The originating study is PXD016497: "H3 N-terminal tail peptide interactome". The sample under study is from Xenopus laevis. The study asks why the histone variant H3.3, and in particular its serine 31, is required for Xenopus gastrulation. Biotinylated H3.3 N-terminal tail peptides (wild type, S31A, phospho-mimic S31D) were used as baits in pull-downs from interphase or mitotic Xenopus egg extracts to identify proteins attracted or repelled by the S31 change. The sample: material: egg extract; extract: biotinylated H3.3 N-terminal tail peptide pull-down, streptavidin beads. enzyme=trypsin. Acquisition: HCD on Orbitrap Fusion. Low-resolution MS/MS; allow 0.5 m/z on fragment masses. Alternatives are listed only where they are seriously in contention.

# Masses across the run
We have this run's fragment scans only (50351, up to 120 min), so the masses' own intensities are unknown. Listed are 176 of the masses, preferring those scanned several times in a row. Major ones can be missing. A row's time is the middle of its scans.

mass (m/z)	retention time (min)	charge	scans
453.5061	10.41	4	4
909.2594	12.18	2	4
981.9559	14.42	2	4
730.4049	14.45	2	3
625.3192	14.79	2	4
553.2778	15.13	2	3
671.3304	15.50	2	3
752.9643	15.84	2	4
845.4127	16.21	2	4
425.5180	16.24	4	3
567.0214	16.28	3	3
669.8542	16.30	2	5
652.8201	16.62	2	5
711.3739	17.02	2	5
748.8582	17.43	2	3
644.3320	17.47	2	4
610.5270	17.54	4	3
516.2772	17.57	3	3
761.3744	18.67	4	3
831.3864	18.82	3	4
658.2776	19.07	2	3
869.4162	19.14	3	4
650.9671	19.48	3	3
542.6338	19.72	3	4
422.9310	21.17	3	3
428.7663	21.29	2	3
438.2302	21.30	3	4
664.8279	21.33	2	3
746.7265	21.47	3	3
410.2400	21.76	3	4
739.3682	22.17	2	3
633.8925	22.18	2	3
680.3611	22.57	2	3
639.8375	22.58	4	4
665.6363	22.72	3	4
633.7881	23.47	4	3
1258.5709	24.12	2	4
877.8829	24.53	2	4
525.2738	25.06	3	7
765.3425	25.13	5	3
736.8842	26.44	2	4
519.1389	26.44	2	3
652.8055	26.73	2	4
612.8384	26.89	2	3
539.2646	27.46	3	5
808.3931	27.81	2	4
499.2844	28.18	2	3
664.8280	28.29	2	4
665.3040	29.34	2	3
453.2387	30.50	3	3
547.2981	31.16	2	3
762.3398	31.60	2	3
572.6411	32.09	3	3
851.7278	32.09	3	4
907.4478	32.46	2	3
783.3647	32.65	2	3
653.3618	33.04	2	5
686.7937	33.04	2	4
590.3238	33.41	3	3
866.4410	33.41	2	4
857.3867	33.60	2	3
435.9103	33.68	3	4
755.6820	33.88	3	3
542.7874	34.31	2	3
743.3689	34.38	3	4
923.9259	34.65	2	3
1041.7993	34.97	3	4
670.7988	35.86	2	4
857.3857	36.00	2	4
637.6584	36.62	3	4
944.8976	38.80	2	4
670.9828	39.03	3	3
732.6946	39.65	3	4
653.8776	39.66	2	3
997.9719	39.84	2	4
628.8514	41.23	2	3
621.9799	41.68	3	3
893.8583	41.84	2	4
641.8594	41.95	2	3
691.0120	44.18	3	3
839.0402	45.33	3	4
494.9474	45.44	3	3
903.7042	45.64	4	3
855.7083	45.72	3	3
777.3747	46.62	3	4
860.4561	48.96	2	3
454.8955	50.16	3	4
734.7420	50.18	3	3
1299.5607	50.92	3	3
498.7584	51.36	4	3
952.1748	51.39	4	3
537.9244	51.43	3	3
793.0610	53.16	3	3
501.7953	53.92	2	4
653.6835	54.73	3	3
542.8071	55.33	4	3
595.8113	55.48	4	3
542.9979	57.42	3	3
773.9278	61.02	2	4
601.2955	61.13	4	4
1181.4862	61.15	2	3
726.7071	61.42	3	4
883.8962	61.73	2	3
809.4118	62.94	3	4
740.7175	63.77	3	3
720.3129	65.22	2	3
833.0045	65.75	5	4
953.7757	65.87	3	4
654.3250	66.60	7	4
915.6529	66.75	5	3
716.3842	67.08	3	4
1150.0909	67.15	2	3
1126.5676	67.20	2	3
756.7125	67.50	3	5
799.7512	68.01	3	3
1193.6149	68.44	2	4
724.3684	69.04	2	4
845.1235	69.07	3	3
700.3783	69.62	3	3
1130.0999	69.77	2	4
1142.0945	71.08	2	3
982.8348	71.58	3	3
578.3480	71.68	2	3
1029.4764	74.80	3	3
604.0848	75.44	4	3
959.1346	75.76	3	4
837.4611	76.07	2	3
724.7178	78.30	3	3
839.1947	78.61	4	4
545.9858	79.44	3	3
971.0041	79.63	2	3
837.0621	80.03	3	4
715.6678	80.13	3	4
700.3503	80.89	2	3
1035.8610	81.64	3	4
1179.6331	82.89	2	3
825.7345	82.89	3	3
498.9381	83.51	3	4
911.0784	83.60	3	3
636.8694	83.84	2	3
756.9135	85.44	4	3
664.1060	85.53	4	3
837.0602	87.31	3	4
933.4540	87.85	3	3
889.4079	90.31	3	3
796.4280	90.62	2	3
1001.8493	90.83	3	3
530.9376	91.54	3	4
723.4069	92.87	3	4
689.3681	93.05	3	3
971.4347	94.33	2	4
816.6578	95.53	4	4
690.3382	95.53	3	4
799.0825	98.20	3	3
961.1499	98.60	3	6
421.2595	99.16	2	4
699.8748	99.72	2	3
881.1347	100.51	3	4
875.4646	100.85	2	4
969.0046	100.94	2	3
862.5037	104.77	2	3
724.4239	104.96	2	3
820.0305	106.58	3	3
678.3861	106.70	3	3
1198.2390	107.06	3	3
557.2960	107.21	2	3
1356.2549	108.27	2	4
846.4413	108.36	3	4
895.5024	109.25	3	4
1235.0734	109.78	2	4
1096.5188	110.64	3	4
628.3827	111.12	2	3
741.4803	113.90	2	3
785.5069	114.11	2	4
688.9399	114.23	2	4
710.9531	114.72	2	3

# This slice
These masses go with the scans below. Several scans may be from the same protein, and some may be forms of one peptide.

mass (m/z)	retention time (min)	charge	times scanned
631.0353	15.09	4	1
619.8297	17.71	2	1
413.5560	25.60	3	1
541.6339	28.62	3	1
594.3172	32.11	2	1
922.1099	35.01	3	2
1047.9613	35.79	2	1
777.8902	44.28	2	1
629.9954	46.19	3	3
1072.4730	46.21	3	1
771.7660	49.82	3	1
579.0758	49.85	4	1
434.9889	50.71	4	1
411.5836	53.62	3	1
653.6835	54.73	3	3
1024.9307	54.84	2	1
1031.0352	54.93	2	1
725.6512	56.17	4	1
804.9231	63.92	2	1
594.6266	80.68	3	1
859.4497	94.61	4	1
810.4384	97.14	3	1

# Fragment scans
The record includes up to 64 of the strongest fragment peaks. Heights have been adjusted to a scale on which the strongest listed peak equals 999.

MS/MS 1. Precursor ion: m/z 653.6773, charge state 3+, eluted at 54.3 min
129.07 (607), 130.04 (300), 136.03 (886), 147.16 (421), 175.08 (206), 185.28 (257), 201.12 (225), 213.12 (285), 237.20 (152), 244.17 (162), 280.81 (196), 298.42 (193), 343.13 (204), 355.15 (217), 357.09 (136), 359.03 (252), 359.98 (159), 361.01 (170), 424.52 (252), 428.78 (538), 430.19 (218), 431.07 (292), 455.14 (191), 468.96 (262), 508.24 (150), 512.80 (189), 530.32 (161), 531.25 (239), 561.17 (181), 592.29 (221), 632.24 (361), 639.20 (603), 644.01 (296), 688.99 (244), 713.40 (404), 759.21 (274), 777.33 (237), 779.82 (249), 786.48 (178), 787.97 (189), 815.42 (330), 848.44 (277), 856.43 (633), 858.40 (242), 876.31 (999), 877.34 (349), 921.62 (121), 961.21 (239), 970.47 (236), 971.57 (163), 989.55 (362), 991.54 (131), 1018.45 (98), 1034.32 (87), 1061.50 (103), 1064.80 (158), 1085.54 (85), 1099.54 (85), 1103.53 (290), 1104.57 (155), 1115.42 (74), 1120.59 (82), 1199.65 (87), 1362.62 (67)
Plausible peptides:
  EQERVAYINPDLALEAK	0.99
Source protein: Stress-induced-phosphoprotein 1 (stip1, Q7ZWU1)
Assignments: {"876.31": "b(7)", "136.03": "imm. Y", "856.43": "y(8)", "129.07": "y(1)-H2O", "428.78": "y(8) 2+", "147.16": "y(1)", "713.40": "b(6)", "989.55": "b(8)", "877.34": "b(7) isotope", "1103.53": "b(9)", "759.21": "y(7)", "359.03": "a(3)", "858.40": "b(7)-H2O", "531.25": "y(5)", "970.47": "y(9)", "201.12": "y(2)-NH3", "971.57": "y(9) isotope", "1104.57": "b(9) isotope", "357.09": "b(6) 2+", "1085.54": "b(9)-H2O"}

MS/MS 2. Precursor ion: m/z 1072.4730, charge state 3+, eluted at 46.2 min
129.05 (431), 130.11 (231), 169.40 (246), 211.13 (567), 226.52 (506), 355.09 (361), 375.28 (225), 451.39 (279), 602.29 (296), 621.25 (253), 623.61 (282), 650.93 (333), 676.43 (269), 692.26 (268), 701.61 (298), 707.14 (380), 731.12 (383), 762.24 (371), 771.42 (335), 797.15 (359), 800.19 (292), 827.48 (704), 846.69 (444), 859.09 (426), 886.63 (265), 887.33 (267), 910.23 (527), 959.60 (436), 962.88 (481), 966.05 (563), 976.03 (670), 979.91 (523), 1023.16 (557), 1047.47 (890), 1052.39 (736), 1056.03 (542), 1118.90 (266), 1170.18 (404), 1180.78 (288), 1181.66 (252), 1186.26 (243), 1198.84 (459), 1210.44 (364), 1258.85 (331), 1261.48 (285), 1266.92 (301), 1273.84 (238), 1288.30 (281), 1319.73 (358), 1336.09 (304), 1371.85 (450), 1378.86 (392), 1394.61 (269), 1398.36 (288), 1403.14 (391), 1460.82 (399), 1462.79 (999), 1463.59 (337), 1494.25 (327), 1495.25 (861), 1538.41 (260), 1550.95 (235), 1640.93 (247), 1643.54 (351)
Plausible peptides: no peptide assigned

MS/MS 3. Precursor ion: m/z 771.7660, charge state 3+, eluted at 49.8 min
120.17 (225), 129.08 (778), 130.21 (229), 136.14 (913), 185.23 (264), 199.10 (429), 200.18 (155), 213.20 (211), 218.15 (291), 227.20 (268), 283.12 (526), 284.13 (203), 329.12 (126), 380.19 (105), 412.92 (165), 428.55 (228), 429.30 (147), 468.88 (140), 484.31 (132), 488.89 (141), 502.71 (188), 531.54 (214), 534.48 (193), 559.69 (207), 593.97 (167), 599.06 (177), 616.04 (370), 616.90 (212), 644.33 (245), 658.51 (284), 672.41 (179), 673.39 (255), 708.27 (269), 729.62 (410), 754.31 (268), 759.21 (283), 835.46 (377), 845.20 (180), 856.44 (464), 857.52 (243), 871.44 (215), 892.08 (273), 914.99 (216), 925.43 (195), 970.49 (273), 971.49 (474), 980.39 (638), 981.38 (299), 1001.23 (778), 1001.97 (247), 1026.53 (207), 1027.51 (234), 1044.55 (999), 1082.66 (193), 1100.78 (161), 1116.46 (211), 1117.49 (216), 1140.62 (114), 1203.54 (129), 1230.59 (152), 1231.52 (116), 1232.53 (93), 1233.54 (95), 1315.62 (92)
Against scan 1, this peptide measures about 354.27 Da heavier. Shared peaks include scan 1's y(8) and y(9). Shifted by that mass, divided by the ion's charge: scan 1's b(6) 2+ to 534.48 (b(9) 2+ here), b(7) to 1230.59 (b(10) here).
Plausible peptides:
  ILKEQERVAYINPDLALEAK	0.99
Source protein: Stress-induced-phosphoprotein 1 (stip1, Q7ZWU1)
Assignments: {"1044.55": "y(18) 2+", "136.14": "imm. Y", "129.08": "y(1)-H2O", "980.39": "y(17) 2+", "856.44": "y(8)", "199.10": "a(2)", "729.62": "b(12) 2+", "835.46": "b(14) 2+", "616.04": "b(10) 2+", "218.15": "y(2)", "892.08": "b(15) 2+", "970.49": "y(9)", "227.20": "b(2)", "644.33": "y(6)", "857.52": "y(8) isotope", "534.48": "b(9) 2+", "672.41": "b(11) 2+", "1100.78": "y(19) 2+", "1230.59": "b(10)", "484.31": "b(4)", "329.12": "y(3)-H2O", "1231.52": "b(10) isotope", "380.19": "y(7) 2+"}

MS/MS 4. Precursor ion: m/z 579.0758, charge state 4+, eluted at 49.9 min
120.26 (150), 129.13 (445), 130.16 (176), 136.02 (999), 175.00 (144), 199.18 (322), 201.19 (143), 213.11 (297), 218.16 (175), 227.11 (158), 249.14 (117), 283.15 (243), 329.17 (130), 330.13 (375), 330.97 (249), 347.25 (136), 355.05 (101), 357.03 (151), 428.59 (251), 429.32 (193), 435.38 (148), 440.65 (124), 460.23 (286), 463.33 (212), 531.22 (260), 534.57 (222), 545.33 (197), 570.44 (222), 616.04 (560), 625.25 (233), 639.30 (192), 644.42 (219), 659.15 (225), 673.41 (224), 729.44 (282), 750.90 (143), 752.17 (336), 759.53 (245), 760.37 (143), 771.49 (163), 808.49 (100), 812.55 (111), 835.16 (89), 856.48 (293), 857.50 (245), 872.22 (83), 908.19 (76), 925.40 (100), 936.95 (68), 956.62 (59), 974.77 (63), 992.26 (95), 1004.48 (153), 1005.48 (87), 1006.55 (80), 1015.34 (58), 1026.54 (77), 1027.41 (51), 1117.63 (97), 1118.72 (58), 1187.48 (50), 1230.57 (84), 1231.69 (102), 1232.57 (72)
The same neutral mass as scan 3, at another charge and at about the same time. The peaks in common include scan 3's b(2), b(9) 2+, b(10), b(10) 2+, b(12) 2+, y(2), y(6) and y(8).
Plausible peptides:
  ILKEQERVAYINPDLALEAK	0.99
Source protein: Stress-induced-phosphoprotein 1 (stip1, Q7ZWU1)
Assignments: {"136.02": "imm. Y", "616.04": "b(10) 2+", "129.13": "y(1)-H2O", "330.13": "y(3)-NH3", "199.18": "a(2)", "856.48": "y(8)", "460.23": "y(4)", "729.44": "b(12) 2+", "531.22": "y(5)", "759.53": "y(7)", "534.57": "b(9) 2+", "644.42": "y(6)", "218.16": "y(2)", "227.11": "b(2)", "201.19": "y(2)-NH3", "760.37": "y(7) isotope", "347.25": "y(3)", "329.17": "y(3)-H2O", "1230.57": "b(10)"}

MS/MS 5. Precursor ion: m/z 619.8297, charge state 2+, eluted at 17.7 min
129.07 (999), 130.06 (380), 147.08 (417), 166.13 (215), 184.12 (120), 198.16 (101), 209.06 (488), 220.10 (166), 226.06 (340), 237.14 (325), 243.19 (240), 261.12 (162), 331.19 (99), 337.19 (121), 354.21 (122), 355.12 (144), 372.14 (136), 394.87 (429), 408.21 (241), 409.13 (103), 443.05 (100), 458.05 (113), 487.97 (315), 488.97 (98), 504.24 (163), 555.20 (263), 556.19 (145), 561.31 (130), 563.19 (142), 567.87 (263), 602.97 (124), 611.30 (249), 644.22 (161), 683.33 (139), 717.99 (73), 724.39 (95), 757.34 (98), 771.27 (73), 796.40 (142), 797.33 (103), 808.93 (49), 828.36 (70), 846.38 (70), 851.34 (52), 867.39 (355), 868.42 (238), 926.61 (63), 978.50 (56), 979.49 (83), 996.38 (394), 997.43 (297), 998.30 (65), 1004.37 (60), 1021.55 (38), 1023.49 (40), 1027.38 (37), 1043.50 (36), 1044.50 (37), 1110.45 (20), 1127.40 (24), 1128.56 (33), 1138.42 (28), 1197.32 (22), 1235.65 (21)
Plausible peptides:
  NKEAIQFFNK	0.99
Source protein: Stress-induced-phosphoprotein 1 (stip1, Q7ZWU1)
Assignments: {"129.07": "y(1)-H2O", "147.08": "y(1)", "996.38": "y(8)", "867.39": "y(7)", "226.06": "b(2)-NH3", "997.43": "y(8) isotope", "555.20": "y(4)", "408.21": "y(3)", "243.19": "b(2)", "868.42": "y(7) isotope", "261.12": "y(2)", "355.12": "b(3)-NH3", "796.40": "y(6)", "683.33": "y(5)", "372.14": "b(3)", "354.21": "b(3)-H2O", "443.05": "b(4)", "979.49": "y(8)-NH3"}

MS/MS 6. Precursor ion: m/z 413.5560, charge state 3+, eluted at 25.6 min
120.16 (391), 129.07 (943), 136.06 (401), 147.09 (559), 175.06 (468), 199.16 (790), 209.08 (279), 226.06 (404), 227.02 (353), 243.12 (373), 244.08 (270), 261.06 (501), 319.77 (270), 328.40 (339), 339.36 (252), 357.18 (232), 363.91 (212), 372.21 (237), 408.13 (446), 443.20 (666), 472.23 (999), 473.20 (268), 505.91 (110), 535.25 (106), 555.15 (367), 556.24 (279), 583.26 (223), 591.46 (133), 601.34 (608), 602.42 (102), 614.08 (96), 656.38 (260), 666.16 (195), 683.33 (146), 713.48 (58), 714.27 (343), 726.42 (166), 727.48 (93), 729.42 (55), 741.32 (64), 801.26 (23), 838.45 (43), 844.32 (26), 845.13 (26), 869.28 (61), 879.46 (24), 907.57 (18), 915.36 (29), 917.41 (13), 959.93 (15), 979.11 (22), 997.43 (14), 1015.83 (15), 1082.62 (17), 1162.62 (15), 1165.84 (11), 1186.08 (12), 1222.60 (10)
Same neutral mass as scan 5, in a different charge state, but 8 min later. The peaks in common include that scan's b(2), b(3), b(4), y(1), y(2), y(3), y(4) and y(5).
Plausible peptides:
  NKEAIQFFNK	0.99
Source protein: Stress-induced-phosphoprotein 1 (stip1, Q7ZWU1)
Assignments: {"129.07": "y(1)-H2O", "443.20": "b(4)", "147.09": "y(1)", "261.06": "y(2)", "408.13": "y(3)", "226.06": "b(2)-NH3", "120.16": "imm. F", "243.12": "b(2)", "555.15": "y(4)", "372.21": "b(3)", "683.33": "y(5)"}

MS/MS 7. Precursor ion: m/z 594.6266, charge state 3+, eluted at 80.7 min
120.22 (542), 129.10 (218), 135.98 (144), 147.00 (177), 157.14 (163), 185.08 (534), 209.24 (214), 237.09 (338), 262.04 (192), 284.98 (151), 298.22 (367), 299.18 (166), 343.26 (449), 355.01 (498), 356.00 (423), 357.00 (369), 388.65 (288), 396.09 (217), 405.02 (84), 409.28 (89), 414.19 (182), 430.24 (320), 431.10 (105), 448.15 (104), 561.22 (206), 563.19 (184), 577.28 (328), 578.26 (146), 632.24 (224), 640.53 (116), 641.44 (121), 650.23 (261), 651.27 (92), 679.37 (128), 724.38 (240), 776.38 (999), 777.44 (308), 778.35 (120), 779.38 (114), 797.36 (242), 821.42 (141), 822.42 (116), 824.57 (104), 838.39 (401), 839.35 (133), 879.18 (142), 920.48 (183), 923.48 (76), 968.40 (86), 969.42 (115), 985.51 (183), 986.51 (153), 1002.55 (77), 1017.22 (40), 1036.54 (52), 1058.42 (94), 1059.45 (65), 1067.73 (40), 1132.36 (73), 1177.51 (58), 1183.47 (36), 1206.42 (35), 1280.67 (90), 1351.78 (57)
Plausible peptides:
  HVPNDSFFNFFSPVK	0.99
Source protein: Nucleosome assembly protein 1-like 4 isoform X1 (nap1l4.S, A0A8J0V1H0)
Assignments: {"120.22": "imm. F", "343.26": "y(3)", "838.39": "y(7)", "237.09": "b(2)", "577.28": "y(5)", "430.24": "y(4)", "650.23": "b(6)", "797.36": "b(7)", "724.38": "y(6)", "632.24": "b(6)-H2O", "129.10": "y(1)-H2O", "563.19": "b(5)", "985.51": "y(8)", "147.00": "y(1)", "578.26": "y(5) isotope", "821.42": "y(7)-NH3", "839.35": "y(7) isotope", "431.10": "y(4) isotope", "448.15": "b(4)", "1058.42": "b(9)", "651.27": "b(6) isotope", "1132.36": "y(9)", "1059.45": "b(9) isotope", "1177.51": "a(10)"}

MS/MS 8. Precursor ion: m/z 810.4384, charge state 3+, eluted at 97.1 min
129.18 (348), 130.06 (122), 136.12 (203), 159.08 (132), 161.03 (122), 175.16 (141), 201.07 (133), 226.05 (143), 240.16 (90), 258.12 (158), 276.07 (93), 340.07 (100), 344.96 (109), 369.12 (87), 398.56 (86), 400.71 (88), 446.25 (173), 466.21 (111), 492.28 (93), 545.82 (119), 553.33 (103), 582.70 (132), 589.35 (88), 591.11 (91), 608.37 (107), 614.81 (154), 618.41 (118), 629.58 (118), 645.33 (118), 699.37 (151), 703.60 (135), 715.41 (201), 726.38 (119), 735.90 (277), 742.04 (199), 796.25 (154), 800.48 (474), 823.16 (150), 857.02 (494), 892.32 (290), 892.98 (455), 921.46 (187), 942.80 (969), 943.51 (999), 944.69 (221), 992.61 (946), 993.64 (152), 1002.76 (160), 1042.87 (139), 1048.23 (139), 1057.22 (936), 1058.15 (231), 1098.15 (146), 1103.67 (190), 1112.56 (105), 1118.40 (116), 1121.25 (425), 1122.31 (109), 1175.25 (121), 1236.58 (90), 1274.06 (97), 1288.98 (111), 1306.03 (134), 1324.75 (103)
Plausible peptides:
  STQEVTALEQNIIRLESQLTR	0.99
Source protein: Leucine-rich repeat flightless-interacting protein 2-like (LOC121398878, A0A8J1LZ71)
Assignments: {"943.51": "y(16) 2+", "992.61": "y(17) 2+", "1057.22": "y(18) 2+", "857.02": "y(14) 2+", "800.48": "y(13) 2+", "892.98": "y(15) 2+", "1121.25": "y(19) 2+", "735.90": "y(12) 2+", "715.41": "y(6)-H2O", "446.25": "b(4)", "1002.76": "y(8)", "258.12": "y(2)-H2O", "614.81": "y(10) 2+", "699.37": "b(7)-H2O or y(18)-H2O 3+", "175.16": "y(1)", "1048.23": "y(18)-H2O 2+", "161.03": "a(2)", "276.07": "y(2)"}

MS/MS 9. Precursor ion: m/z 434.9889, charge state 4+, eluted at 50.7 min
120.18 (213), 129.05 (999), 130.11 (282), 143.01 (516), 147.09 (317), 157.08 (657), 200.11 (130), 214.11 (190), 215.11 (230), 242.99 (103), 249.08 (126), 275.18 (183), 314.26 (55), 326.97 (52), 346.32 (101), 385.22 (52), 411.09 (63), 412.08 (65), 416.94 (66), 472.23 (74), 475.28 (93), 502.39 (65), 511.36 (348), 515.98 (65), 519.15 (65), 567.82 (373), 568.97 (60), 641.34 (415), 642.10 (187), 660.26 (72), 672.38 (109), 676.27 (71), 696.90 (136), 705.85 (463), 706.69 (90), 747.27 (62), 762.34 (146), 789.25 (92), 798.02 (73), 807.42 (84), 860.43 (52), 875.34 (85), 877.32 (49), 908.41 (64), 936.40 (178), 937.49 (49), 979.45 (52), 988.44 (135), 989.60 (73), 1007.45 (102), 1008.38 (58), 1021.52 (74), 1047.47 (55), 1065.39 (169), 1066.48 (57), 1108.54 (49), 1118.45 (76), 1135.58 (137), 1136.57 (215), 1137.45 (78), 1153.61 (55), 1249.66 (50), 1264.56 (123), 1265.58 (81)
Plausible peptides:
  AAALEFLNRFEEAKK	0.99
Source protein: Stress-induced-phosphoprotein 1 (stip1, Q7ZWU1)
Assignments: {"129.05": "y(1)-H2O", "143.01": "b(2)", "705.85": "y(11) 2+", "641.34": "y(10) 2+", "511.36": "y(8) 2+", "147.09": "y(1)", "120.18": "imm. F", "214.11": "b(3)", "275.18": "y(2)", "762.34": "y(12) 2+", "1264.56": "y(10)-NH3", "346.32": "y(3)", "475.28": "y(4)", "1265.58": "y(10)-NH3 isotope", "1021.52": "y(8)", "798.02": "y(13) 2+", "502.39": "y(8)-H2O 2+"}

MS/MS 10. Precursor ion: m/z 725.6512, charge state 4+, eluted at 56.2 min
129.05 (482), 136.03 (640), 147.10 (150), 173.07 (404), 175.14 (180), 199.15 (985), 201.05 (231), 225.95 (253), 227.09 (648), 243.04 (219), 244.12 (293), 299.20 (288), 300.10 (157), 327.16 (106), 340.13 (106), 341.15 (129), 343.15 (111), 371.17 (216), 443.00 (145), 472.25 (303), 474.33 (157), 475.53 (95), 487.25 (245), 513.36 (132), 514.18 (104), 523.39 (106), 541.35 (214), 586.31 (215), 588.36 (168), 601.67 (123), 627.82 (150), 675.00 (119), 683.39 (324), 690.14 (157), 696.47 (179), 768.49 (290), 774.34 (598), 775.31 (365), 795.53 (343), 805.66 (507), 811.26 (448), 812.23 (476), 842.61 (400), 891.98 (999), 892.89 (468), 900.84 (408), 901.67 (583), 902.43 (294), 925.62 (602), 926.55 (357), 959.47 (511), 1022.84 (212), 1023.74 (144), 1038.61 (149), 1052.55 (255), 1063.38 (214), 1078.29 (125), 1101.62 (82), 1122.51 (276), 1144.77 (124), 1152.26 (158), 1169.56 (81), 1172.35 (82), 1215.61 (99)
Plausible peptides:
  LILEQMQKDPQALSEHLKNPVIAQR	0.99
Source protein: a variant or close relative of Stress-induced-phosphoprotein 1 (stip1, Q7ZWU1)
Assignments: {"199.15": "a(2)", "227.09": "b(2)", "925.62": "y(8)", "811.26": "y(21) 3+", "900.84": "y(16) 2+", "926.55": "y(8) isotope", "683.39": "y(6)", "244.12": "y(4) 2+", "768.49": "y(20) 3+", "1052.55": "b(18) 2+", "487.25": "y(4)", "586.31": "y(5)", "1022.84": "y(18) 2+", "175.14": "y(1)", "696.47": "y(12) 2+", "588.36": "y(10) 2+", "1152.26": "y(20) 2+", "1038.61": "y(9)", "340.13": "b(3)"}

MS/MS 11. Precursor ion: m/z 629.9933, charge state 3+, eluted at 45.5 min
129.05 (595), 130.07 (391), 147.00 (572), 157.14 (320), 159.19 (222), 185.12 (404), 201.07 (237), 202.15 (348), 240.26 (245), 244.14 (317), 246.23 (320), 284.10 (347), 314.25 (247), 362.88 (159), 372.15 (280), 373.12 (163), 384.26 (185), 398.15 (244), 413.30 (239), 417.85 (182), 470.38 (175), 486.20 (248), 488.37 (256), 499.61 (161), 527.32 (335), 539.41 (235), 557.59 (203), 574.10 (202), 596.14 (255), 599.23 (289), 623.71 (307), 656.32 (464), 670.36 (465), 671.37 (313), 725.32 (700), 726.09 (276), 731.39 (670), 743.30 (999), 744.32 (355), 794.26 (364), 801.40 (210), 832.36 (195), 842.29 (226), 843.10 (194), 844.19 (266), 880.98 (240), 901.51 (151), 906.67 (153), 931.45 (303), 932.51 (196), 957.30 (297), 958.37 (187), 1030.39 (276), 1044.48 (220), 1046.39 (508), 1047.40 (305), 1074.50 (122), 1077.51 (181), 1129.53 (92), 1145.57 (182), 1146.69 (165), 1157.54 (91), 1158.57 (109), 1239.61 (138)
Plausible peptides:
  RQLEESVDSLNEELVK	0.99
Source protein: Kinesin-like protein (kif5b.L, A0A1L8FVE2)
Assignments: {"743.30": "b(6)", "725.32": "b(6)-H2O", "731.39": "y(6)", "129.05": "a(1) or y(1)-H2O", "147.00": "y(1)", "1046.39": "y(9)", "656.32": "b(5)", "744.32": "b(6) isotope", "527.32": "b(4)", "246.23": "y(2)", "1047.40": "y(9) isotope", "931.45": "y(8)", "957.30": "b(8)", "599.23": "y(5)-H2O", "372.15": "b(6) 2+", "844.19": "y(7)", "488.37": "y(4)", "398.15": "b(3)", "842.29": "b(7)", "1044.48": "b(9)", "932.51": "y(8) isotope", "958.37": "b(8) isotope", "1145.57": "y(10)", "470.38": "b(8)-H2O 2+ or y(4)-H2O", "1146.69": "y(10) isotope", "1157.54": "b(10)"}

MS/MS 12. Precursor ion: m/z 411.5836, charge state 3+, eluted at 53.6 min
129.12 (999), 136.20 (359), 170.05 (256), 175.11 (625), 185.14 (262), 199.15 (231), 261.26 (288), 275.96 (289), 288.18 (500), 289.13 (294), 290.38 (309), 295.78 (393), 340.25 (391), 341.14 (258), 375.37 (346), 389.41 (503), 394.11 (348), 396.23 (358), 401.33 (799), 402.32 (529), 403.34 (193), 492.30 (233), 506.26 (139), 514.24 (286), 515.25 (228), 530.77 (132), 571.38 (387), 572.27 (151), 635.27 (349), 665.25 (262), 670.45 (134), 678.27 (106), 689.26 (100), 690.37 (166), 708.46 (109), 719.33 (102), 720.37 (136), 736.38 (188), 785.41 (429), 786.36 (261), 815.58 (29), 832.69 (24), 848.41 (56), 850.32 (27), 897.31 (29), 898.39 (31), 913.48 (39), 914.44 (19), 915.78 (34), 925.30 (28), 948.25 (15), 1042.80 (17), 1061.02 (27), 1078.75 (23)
Plausible peptides:
  ATFKDVGLLLR	0.99
Source protein: Structural maintenance of chromosomes protein 4 (smc4, P50532)
Assignments: {"401.33": "y(3)", "175.11": "y(1)", "288.18": "y(2)", "785.41": "y(7)", "571.38": "y(5)", "514.24": "y(4)", "786.36": "y(7) isotope", "572.27": "y(5) isotope", "670.45": "y(6)", "530.77": "y(9) 2+", "719.33": "b(7)", "913.48": "y(8)", "914.44": "y(8) isotope"}

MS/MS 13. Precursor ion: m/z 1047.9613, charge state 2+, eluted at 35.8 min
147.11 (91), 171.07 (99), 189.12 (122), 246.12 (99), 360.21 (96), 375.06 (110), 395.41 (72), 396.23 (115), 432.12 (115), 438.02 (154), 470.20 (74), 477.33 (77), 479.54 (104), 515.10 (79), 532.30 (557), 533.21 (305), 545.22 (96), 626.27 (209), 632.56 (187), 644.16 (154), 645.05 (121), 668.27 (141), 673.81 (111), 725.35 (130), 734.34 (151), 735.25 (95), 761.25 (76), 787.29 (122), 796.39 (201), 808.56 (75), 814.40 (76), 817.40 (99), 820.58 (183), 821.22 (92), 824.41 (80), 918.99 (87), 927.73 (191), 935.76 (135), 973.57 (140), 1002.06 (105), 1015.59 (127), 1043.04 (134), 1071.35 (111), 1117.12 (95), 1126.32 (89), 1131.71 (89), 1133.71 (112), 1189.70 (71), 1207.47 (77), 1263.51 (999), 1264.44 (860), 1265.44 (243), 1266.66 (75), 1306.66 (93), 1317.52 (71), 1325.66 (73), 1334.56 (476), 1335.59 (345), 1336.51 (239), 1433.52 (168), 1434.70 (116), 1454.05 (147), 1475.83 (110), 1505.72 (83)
Plausible peptides:
  STVGSTEVAPSTEDSDPMER	0.90
Source protein: Vasodilator-stimulated phosphoprotein (vasp.L, Q6GQB0)
Assignments: {"1263.51": "y(11)", "1264.44": "y(11) isotope", "532.30": "y(4)", "1334.56": "y(12)", "1335.59": "y(12) isotope", "632.56": "y(11) 2+", "1433.52": "y(13)", "734.34": "y(6)", "668.27": "y(12) 2+", "189.12": "b(2)", "1434.70": "y(13) isotope", "432.12": "b(5)", "171.07": "b(2)-H2O", "761.25": "b(8)", "814.40": "b(9)-H2O", "1317.52": "y(12)-NH3"}

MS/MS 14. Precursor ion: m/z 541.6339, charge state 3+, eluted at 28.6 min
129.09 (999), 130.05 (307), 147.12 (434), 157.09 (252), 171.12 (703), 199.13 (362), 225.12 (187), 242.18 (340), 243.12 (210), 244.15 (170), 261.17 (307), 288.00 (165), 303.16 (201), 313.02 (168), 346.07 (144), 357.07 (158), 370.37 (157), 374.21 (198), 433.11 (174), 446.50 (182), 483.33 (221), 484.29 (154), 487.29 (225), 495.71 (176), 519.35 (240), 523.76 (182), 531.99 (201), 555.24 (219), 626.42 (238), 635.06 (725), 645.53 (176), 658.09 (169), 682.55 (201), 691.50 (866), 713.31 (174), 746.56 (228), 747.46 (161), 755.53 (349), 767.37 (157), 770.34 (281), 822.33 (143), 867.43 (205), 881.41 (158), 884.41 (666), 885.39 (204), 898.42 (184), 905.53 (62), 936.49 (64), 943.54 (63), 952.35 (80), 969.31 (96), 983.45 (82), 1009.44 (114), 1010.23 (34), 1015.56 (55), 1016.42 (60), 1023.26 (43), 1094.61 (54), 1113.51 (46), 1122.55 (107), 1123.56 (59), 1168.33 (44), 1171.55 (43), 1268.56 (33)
Plausible peptides:
  IEELEVGNSHLVKR	0.35
Source protein: Leucine-rich repeat flightless-interacting protein 2-like (LOC121398878, A0A8J1LZ71), if the peptide is right
Assignments: {"884.41": "b(8)", "755.53": "y(13) 2+", "770.34": "b(7)", "157.09": "y(1)-H2O", "626.42": "y(11) 2+", "746.56": "y(13)-H2O 2+", "555.24": "b(10) 2+", "885.39": "b(8) isotope", "303.16": "y(2)", "225.12": "b(2)-H2O", "713.31": "b(6)", "370.37": "y(6) 2+", "1009.44": "y(9)"}

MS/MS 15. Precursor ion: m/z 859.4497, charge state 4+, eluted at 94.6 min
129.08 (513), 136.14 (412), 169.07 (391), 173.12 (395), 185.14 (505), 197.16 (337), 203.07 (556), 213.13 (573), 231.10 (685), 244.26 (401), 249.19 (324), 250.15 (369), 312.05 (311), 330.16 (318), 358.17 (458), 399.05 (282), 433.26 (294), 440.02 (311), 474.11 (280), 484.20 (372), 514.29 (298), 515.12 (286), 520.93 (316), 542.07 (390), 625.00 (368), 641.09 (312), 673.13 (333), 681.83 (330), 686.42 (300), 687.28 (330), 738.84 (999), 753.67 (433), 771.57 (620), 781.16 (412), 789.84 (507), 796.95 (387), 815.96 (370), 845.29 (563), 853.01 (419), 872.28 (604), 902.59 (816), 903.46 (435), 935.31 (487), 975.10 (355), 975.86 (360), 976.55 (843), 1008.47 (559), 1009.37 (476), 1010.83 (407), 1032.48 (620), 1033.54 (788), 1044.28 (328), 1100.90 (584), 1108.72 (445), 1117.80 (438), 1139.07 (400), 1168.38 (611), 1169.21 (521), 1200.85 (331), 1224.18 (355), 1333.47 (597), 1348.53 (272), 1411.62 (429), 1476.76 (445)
Plausible peptides:
  MVVTAIGVNSQTGIIFTLLGAGENEEEKEKEK	0.90
Source protein: Calcium-transporting ATPase (atp2b1.L, A0A8J1MH84)
Assignments: {"902.59": "y(16) 2+", "231.10": "b(2)", "771.57": "b(8)", "1032.48": "y(18) 2+", "1168.38": "y(21) 2+", "1008.47": "b(20) 2+", "203.07": "a(2) or y(3) 2+", "1476.76": "y(13)", "1117.80": "y(20) 2+", "1044.28": "b(21) 2+", "330.16": "b(3)", "474.11": "a(5) or y(12) 3+", "1348.53": "y(11)"}

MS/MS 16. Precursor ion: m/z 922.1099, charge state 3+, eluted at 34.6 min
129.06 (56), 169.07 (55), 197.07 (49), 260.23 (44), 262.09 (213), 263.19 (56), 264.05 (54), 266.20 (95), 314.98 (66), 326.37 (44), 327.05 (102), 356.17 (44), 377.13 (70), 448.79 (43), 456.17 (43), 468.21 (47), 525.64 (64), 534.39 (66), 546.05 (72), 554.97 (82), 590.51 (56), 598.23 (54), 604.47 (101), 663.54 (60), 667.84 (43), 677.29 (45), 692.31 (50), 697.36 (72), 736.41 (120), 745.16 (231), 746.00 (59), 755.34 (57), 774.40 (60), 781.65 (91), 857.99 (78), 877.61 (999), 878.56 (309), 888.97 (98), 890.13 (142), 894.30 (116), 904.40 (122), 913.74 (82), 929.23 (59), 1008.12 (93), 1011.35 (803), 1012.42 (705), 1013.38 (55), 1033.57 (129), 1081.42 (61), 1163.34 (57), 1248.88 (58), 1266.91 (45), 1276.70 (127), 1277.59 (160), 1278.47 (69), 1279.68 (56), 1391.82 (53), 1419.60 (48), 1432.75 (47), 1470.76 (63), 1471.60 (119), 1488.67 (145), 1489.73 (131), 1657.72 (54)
Plausible peptides:
  SRAPDAVQADPPAPTQESNNELVDSR	0.90
Source protein: a variant or close relative of Structural maintenance of chromosomes protein 4 (smc4, P50532)
Assignments: {"877.61": "y(16) 2+", "1011.35": "b(10)", "745.16": "y(13) 2+", "262.09": "y(2)", "1488.67": "y(13)", "1489.73": "y(13) isotope", "1033.57": "y(9)", "1276.70": "b(13)", "1471.60": "y(13)-NH3", "554.97": "b(11) 2+", "697.36": "b(7)", "377.13": "y(3)", "314.98": "b(3)", "1470.76": "y(13)-H2O", "598.23": "b(6)", "448.79": "b(9) 2+"}

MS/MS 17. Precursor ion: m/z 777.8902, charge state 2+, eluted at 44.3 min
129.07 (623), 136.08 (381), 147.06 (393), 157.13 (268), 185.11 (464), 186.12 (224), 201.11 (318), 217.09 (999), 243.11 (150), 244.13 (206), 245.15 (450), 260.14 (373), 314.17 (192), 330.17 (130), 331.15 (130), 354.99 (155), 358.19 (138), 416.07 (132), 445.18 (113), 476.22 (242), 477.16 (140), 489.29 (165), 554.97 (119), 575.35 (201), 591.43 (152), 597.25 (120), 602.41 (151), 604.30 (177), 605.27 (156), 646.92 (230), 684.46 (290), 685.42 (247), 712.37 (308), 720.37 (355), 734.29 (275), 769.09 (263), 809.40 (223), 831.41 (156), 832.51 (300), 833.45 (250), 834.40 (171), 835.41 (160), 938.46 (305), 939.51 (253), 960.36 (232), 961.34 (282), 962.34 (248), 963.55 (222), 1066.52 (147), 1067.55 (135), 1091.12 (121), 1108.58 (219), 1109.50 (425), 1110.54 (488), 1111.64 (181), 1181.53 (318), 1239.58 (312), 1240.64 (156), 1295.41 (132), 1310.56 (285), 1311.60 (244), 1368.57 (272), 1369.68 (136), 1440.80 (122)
Plausible peptides:
  MLEDKESFVSELK	0.99
Source protein: a variant or close relative of Eukaryotic translation initiation factor 3 subunit A (eif3a, A2VD00)
Assignments: {"217.09": "a(2)", "129.07": "y(1)-H2O", "245.15": "b(2)", "147.06": "y(1)", "260.14": "y(2)", "1181.53": "y(10)", "712.37": "y(12) 2+", "938.46": "y(8)", "1310.56": "y(11)", "769.09": "parent-H2O 2+", "1311.60": "y(11) isotope", "476.22": "y(4)", "646.92": "y(11)-H2O 2+", "809.40": "y(7)", "575.35": "y(5)", "489.29": "b(4)", "591.43": "y(10) 2+", "243.11": "y(2)-NH3", "1066.52": "y(9)", "1295.41": "b(11)"}

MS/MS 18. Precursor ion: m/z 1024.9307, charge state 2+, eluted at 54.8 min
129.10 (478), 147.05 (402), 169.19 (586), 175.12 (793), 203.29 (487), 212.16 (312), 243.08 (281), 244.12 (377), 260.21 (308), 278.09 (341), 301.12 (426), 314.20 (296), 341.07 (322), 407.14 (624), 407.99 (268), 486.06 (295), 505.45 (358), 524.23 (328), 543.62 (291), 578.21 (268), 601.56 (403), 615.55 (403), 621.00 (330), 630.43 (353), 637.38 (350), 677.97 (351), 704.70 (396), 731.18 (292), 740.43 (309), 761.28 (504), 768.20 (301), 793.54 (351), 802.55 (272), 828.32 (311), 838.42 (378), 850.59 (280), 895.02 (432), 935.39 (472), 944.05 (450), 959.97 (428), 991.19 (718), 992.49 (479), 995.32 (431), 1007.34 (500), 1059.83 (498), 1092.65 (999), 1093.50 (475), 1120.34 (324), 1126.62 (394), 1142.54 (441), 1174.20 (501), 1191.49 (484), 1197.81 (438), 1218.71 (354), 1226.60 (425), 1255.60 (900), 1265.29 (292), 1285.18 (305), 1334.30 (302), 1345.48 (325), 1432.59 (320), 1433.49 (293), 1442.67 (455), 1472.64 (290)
Plausible peptides:
  YNGQDSEYTEMAENLER	0.90
Source protein: Cat eye syndrome critical region protein 2 isoform X1 (LOC108704345, A0A8J1MK38)
Assignments: {"1092.65": "y(9)", "1255.60": "y(10)", "175.12": "y(1)", "991.19": "y(8)", "1093.50": "y(9) isotope", "278.09": "b(2)", "260.21": "b(2)-H2O", "731.18": "y(6)", "578.21": "b(5)"}

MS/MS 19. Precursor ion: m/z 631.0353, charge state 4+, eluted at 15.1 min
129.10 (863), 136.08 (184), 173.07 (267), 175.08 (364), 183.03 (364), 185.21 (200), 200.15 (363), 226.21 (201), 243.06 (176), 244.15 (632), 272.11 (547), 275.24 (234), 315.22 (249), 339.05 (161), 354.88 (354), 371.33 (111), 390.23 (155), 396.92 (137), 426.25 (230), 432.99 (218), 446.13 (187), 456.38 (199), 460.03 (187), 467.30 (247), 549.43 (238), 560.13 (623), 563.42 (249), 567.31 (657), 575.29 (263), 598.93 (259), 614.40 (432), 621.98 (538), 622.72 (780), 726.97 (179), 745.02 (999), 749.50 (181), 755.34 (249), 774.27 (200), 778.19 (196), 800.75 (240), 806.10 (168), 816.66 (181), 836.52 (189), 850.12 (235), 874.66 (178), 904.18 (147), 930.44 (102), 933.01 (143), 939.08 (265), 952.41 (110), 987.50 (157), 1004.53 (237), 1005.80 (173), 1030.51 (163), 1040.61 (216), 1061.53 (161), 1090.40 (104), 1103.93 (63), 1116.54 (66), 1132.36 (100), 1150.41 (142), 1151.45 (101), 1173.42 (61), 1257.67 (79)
Plausible peptides:
  AQDGAAMEMQPLKSEEGADGDDKK	0.99
Source protein: Calcium-transporting ATPase (atp2b1.L, A0A8J1MH84)
Assignments: {"745.02": "y(14) 2+", "129.10": "y(1)-H2O", "622.72": "b(12) 2+", "183.03": "b(2)-NH3", "200.15": "b(2)", "939.08": "y(17) 2+", "315.22": "b(3)", "1004.53": "y(18) 2+", "850.12": "b(16)-H2O 2+", "275.24": "y(2)", "426.25": "b(5)-NH3", "774.27": "b(8)", "874.66": "y(16) 2+", "390.23": "y(3)", "1150.41": "y(11)", "1151.45": "y(11) isotope", "1103.93": "y(21) 2+"}

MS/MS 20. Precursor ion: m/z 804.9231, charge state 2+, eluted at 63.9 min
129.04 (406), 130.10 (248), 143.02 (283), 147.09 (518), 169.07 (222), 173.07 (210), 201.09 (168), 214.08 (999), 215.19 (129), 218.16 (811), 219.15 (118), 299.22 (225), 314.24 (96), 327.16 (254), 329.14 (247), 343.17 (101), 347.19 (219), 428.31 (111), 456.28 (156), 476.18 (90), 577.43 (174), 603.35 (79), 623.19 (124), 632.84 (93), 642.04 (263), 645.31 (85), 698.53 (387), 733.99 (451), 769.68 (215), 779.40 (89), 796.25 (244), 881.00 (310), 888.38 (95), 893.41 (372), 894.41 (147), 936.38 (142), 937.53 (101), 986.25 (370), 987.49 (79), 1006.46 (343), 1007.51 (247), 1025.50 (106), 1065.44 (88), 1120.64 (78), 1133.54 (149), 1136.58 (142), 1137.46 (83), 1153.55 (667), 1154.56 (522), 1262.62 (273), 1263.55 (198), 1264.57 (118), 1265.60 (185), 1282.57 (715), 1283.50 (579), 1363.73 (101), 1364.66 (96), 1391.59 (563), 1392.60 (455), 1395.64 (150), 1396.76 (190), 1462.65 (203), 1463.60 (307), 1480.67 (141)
Compared with scan 9, this peptide measures about 128.09 Da lighter. The peaks in common include that scan's b(2), b(3) and y(1). Moved by the same mass, divided by the ion's charge: scan 9's y(3) to 218.16 (y(2) here), y(4) to 347.19 (y(3) here), y(8) to 893.41 (y(7) here), y(10) 2+ to 577.43 (y(9) 2+ here), y(11) 2+ to 642.04 (y(10) 2+ here).
Plausible peptides:
  AAALEFLNRFEEAK	0.99
Source protein: Stress-induced-phosphoprotein 1 (stip1, Q7ZWU1)
Assignments: {"214.08": "b(3)", "218.16": "y(2)", "1282.57": "y(10)", "1153.55": "y(9)", "1283.50": "y(10) isotope", "1391.59": "b(12)", "1154.56": "y(9) isotope", "147.09": "y(1)", "1392.60": "b(12) isotope", "733.99": "y(12) 2+", "129.04": "y(1)-H2O", "698.53": "y(11) 2+", "893.41": "y(7)", "1006.46": "y(8)", "143.02": "b(2)", "1262.62": "b(11)", "642.04": "y(10) 2+", "327.16": "b(4)", "329.14": "y(3)-H2O", "1007.51": "y(8) isotope", "299.22": "a(4)", "347.19": "y(3)", "1462.65": "b(13)", "1263.55": "b(11) isotope", "1265.60": "y(10)-NH3", "577.43": "y(9) 2+", "201.09": "y(2)-NH3", "456.28": "b(5)", "1395.64": "y(11)", "1133.54": "b(10)", "894.41": "y(7) isotope", "1136.58": "y(9)-NH3", "623.19": "y(5)", "428.31": "a(5)", "476.18": "y(4)", "779.40": "y(6)", "1137.46": "y(9)-NH3 isotope", "603.35": "b(6)"}

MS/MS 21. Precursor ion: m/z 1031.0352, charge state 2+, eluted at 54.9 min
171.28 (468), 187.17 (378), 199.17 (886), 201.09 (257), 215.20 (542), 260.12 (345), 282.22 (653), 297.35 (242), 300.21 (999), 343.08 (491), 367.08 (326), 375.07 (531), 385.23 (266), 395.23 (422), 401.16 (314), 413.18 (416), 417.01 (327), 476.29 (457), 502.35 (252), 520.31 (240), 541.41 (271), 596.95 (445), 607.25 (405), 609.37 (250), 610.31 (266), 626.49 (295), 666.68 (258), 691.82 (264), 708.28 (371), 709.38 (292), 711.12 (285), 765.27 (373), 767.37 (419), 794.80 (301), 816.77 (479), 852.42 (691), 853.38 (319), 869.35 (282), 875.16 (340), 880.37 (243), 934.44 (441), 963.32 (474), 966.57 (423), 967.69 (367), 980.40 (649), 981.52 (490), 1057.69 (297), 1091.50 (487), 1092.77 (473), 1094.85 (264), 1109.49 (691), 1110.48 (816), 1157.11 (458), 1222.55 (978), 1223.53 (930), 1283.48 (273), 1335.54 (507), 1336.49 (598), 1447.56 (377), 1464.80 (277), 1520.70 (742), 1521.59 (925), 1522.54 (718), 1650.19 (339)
Plausible peptides:
  VVTLQGQIIEQSGTMTGGGGK	0.99
Source protein: Structural maintenance of chromosomes protein 4 (smc4, P50532)
Assignments: {"300.21": "b(3)", "1222.55": "y(13)", "1223.53": "y(13) isotope", "199.17": "b(2)", "1520.70": "y(16)", "852.42": "y(10)", "1109.49": "y(12)", "282.22": "b(3)-H2O", "980.40": "y(11)", "375.07": "y(5)", "1335.54": "y(14)", "981.52": "y(11) isotope", "171.28": "a(2)", "476.29": "y(6)", "395.23": "b(4)-H2O", "413.18": "b(4)", "607.25": "y(7)", "765.27": "y(9)", "708.28": "y(8)", "853.38": "y(10) isotope", "541.41": "b(5)", "385.23": "a(4)"}

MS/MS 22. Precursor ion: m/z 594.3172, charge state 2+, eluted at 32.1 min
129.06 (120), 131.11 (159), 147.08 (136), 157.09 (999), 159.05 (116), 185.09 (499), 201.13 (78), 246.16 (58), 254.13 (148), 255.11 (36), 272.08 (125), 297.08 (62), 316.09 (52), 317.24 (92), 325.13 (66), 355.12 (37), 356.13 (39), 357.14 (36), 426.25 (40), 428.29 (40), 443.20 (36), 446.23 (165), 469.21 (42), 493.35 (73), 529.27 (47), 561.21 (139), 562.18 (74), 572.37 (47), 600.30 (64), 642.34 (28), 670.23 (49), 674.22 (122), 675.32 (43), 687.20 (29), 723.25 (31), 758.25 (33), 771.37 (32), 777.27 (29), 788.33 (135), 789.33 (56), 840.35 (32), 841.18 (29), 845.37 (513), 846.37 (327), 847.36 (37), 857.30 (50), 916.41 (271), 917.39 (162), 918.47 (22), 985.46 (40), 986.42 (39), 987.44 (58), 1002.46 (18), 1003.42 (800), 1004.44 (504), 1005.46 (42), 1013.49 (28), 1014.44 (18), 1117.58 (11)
Plausible peptides:
  ALSAGNLDEAVK	0.99
Source protein: Stress-induced-phosphoprotein 1 (stip1, Q7ZWU1)
Assignments: {"157.09": "a(2)", "1003.42": "y(10)", "845.37": "y(8)", "1004.44": "y(10) isotope", "185.09": "b(2)", "846.37": "y(8) isotope", "916.41": "y(9)", "446.23": "y(4)", "917.39": "y(9) isotope", "254.13": "b(3)-H2O", "561.21": "y(5)", "147.08": "y(1)", "788.33": "y(7)", "272.08": "b(3)", "674.22": "y(6)", "129.06": "y(1)-H2O", "317.24": "y(3)", "325.13": "b(4)-H2O", "246.16": "y(2)", "789.33": "y(7) isotope", "675.32": "y(6) isotope", "985.46": "y(10)-H2O", "771.37": "y(7)-NH3", "1013.49": "a(11)"}

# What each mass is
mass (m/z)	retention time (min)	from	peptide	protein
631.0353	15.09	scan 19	AQDGAAMEMQPLKSEEGADGDDKK	atp2b1.L
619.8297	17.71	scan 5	NKEAIQFFNK	stip1
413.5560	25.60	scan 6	NKEAIQFFNK	stip1
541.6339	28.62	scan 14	IEELEVGNSHLVKR (only a guess)	Leucine-rich repeat flightless-interacting protein 2-like (A0A8J1LZ71), if the peptide is right
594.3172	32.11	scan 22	ALSAGNLDEAVK	stip1
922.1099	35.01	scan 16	SRAPDAVQADPPAPTQESNNELVDSR	a variant or close relative of smc4
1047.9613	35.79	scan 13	STVGSTEVAPSTEDSDPMER	vasp.L
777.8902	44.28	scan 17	MLEDKESFVSELK	a variant or close relative of eif3a
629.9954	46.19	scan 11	RQLEESVDSLNEELVK	kif5b.L
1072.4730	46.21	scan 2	unassigned	-
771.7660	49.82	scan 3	ILKEQERVAYINPDLALEAK	stip1
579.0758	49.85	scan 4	ILKEQERVAYINPDLALEAK	stip1
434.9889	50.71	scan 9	AAALEFLNRFEEAKK	stip1
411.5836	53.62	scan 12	ATFKDVGLLLR	smc4
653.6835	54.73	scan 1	EQERVAYINPDLALEAK	stip1
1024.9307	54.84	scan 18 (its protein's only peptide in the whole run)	YNGQDSEYTEMAENLER	Cat eye syndrome critical region protein 2 isoform X1 (A0A8J1MK38) (rests on one peptide)
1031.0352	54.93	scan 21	VVTLQGQIIEQSGTMTGGGGK	smc4
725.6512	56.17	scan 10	LILEQMQKDPQALSEHLKNPVIAQR	a variant or close relative of stip1
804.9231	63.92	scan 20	AAALEFLNRFEEAK	stip1
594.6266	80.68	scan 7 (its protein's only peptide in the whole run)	HVPNDSFFNFFSPVK	nap1l4.S (rests on one peptide)
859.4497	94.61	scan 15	MVVTAIGVNSQTGIIFTLLGAGENEEEKEKEK	atp2b1.L
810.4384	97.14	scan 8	STQEVTALEQNIIRLESQLTR	Leucine-rich repeat flightless-interacting protein 2-like (A0A8J1LZ71)

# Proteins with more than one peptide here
- Scans 1, 3, 4, 5, 6, 9, 10, 20 and 22: 7 peptides of Stress-induced-phosphoprotein 1 (stip1, Q7ZWU1) or of its close relatives.
- Scans 12, 16 and 21: 3 peptides of Structural maintenance of chromosomes protein 4 (smc4, P50532) or of its close relatives.
- Scans 15 and 19: 2 peptides of Calcium-transporting ATPase (atp2b1.L, A0A8J1MH84). These scans cover residues 270-301 and 321-344 of its 1243 residues.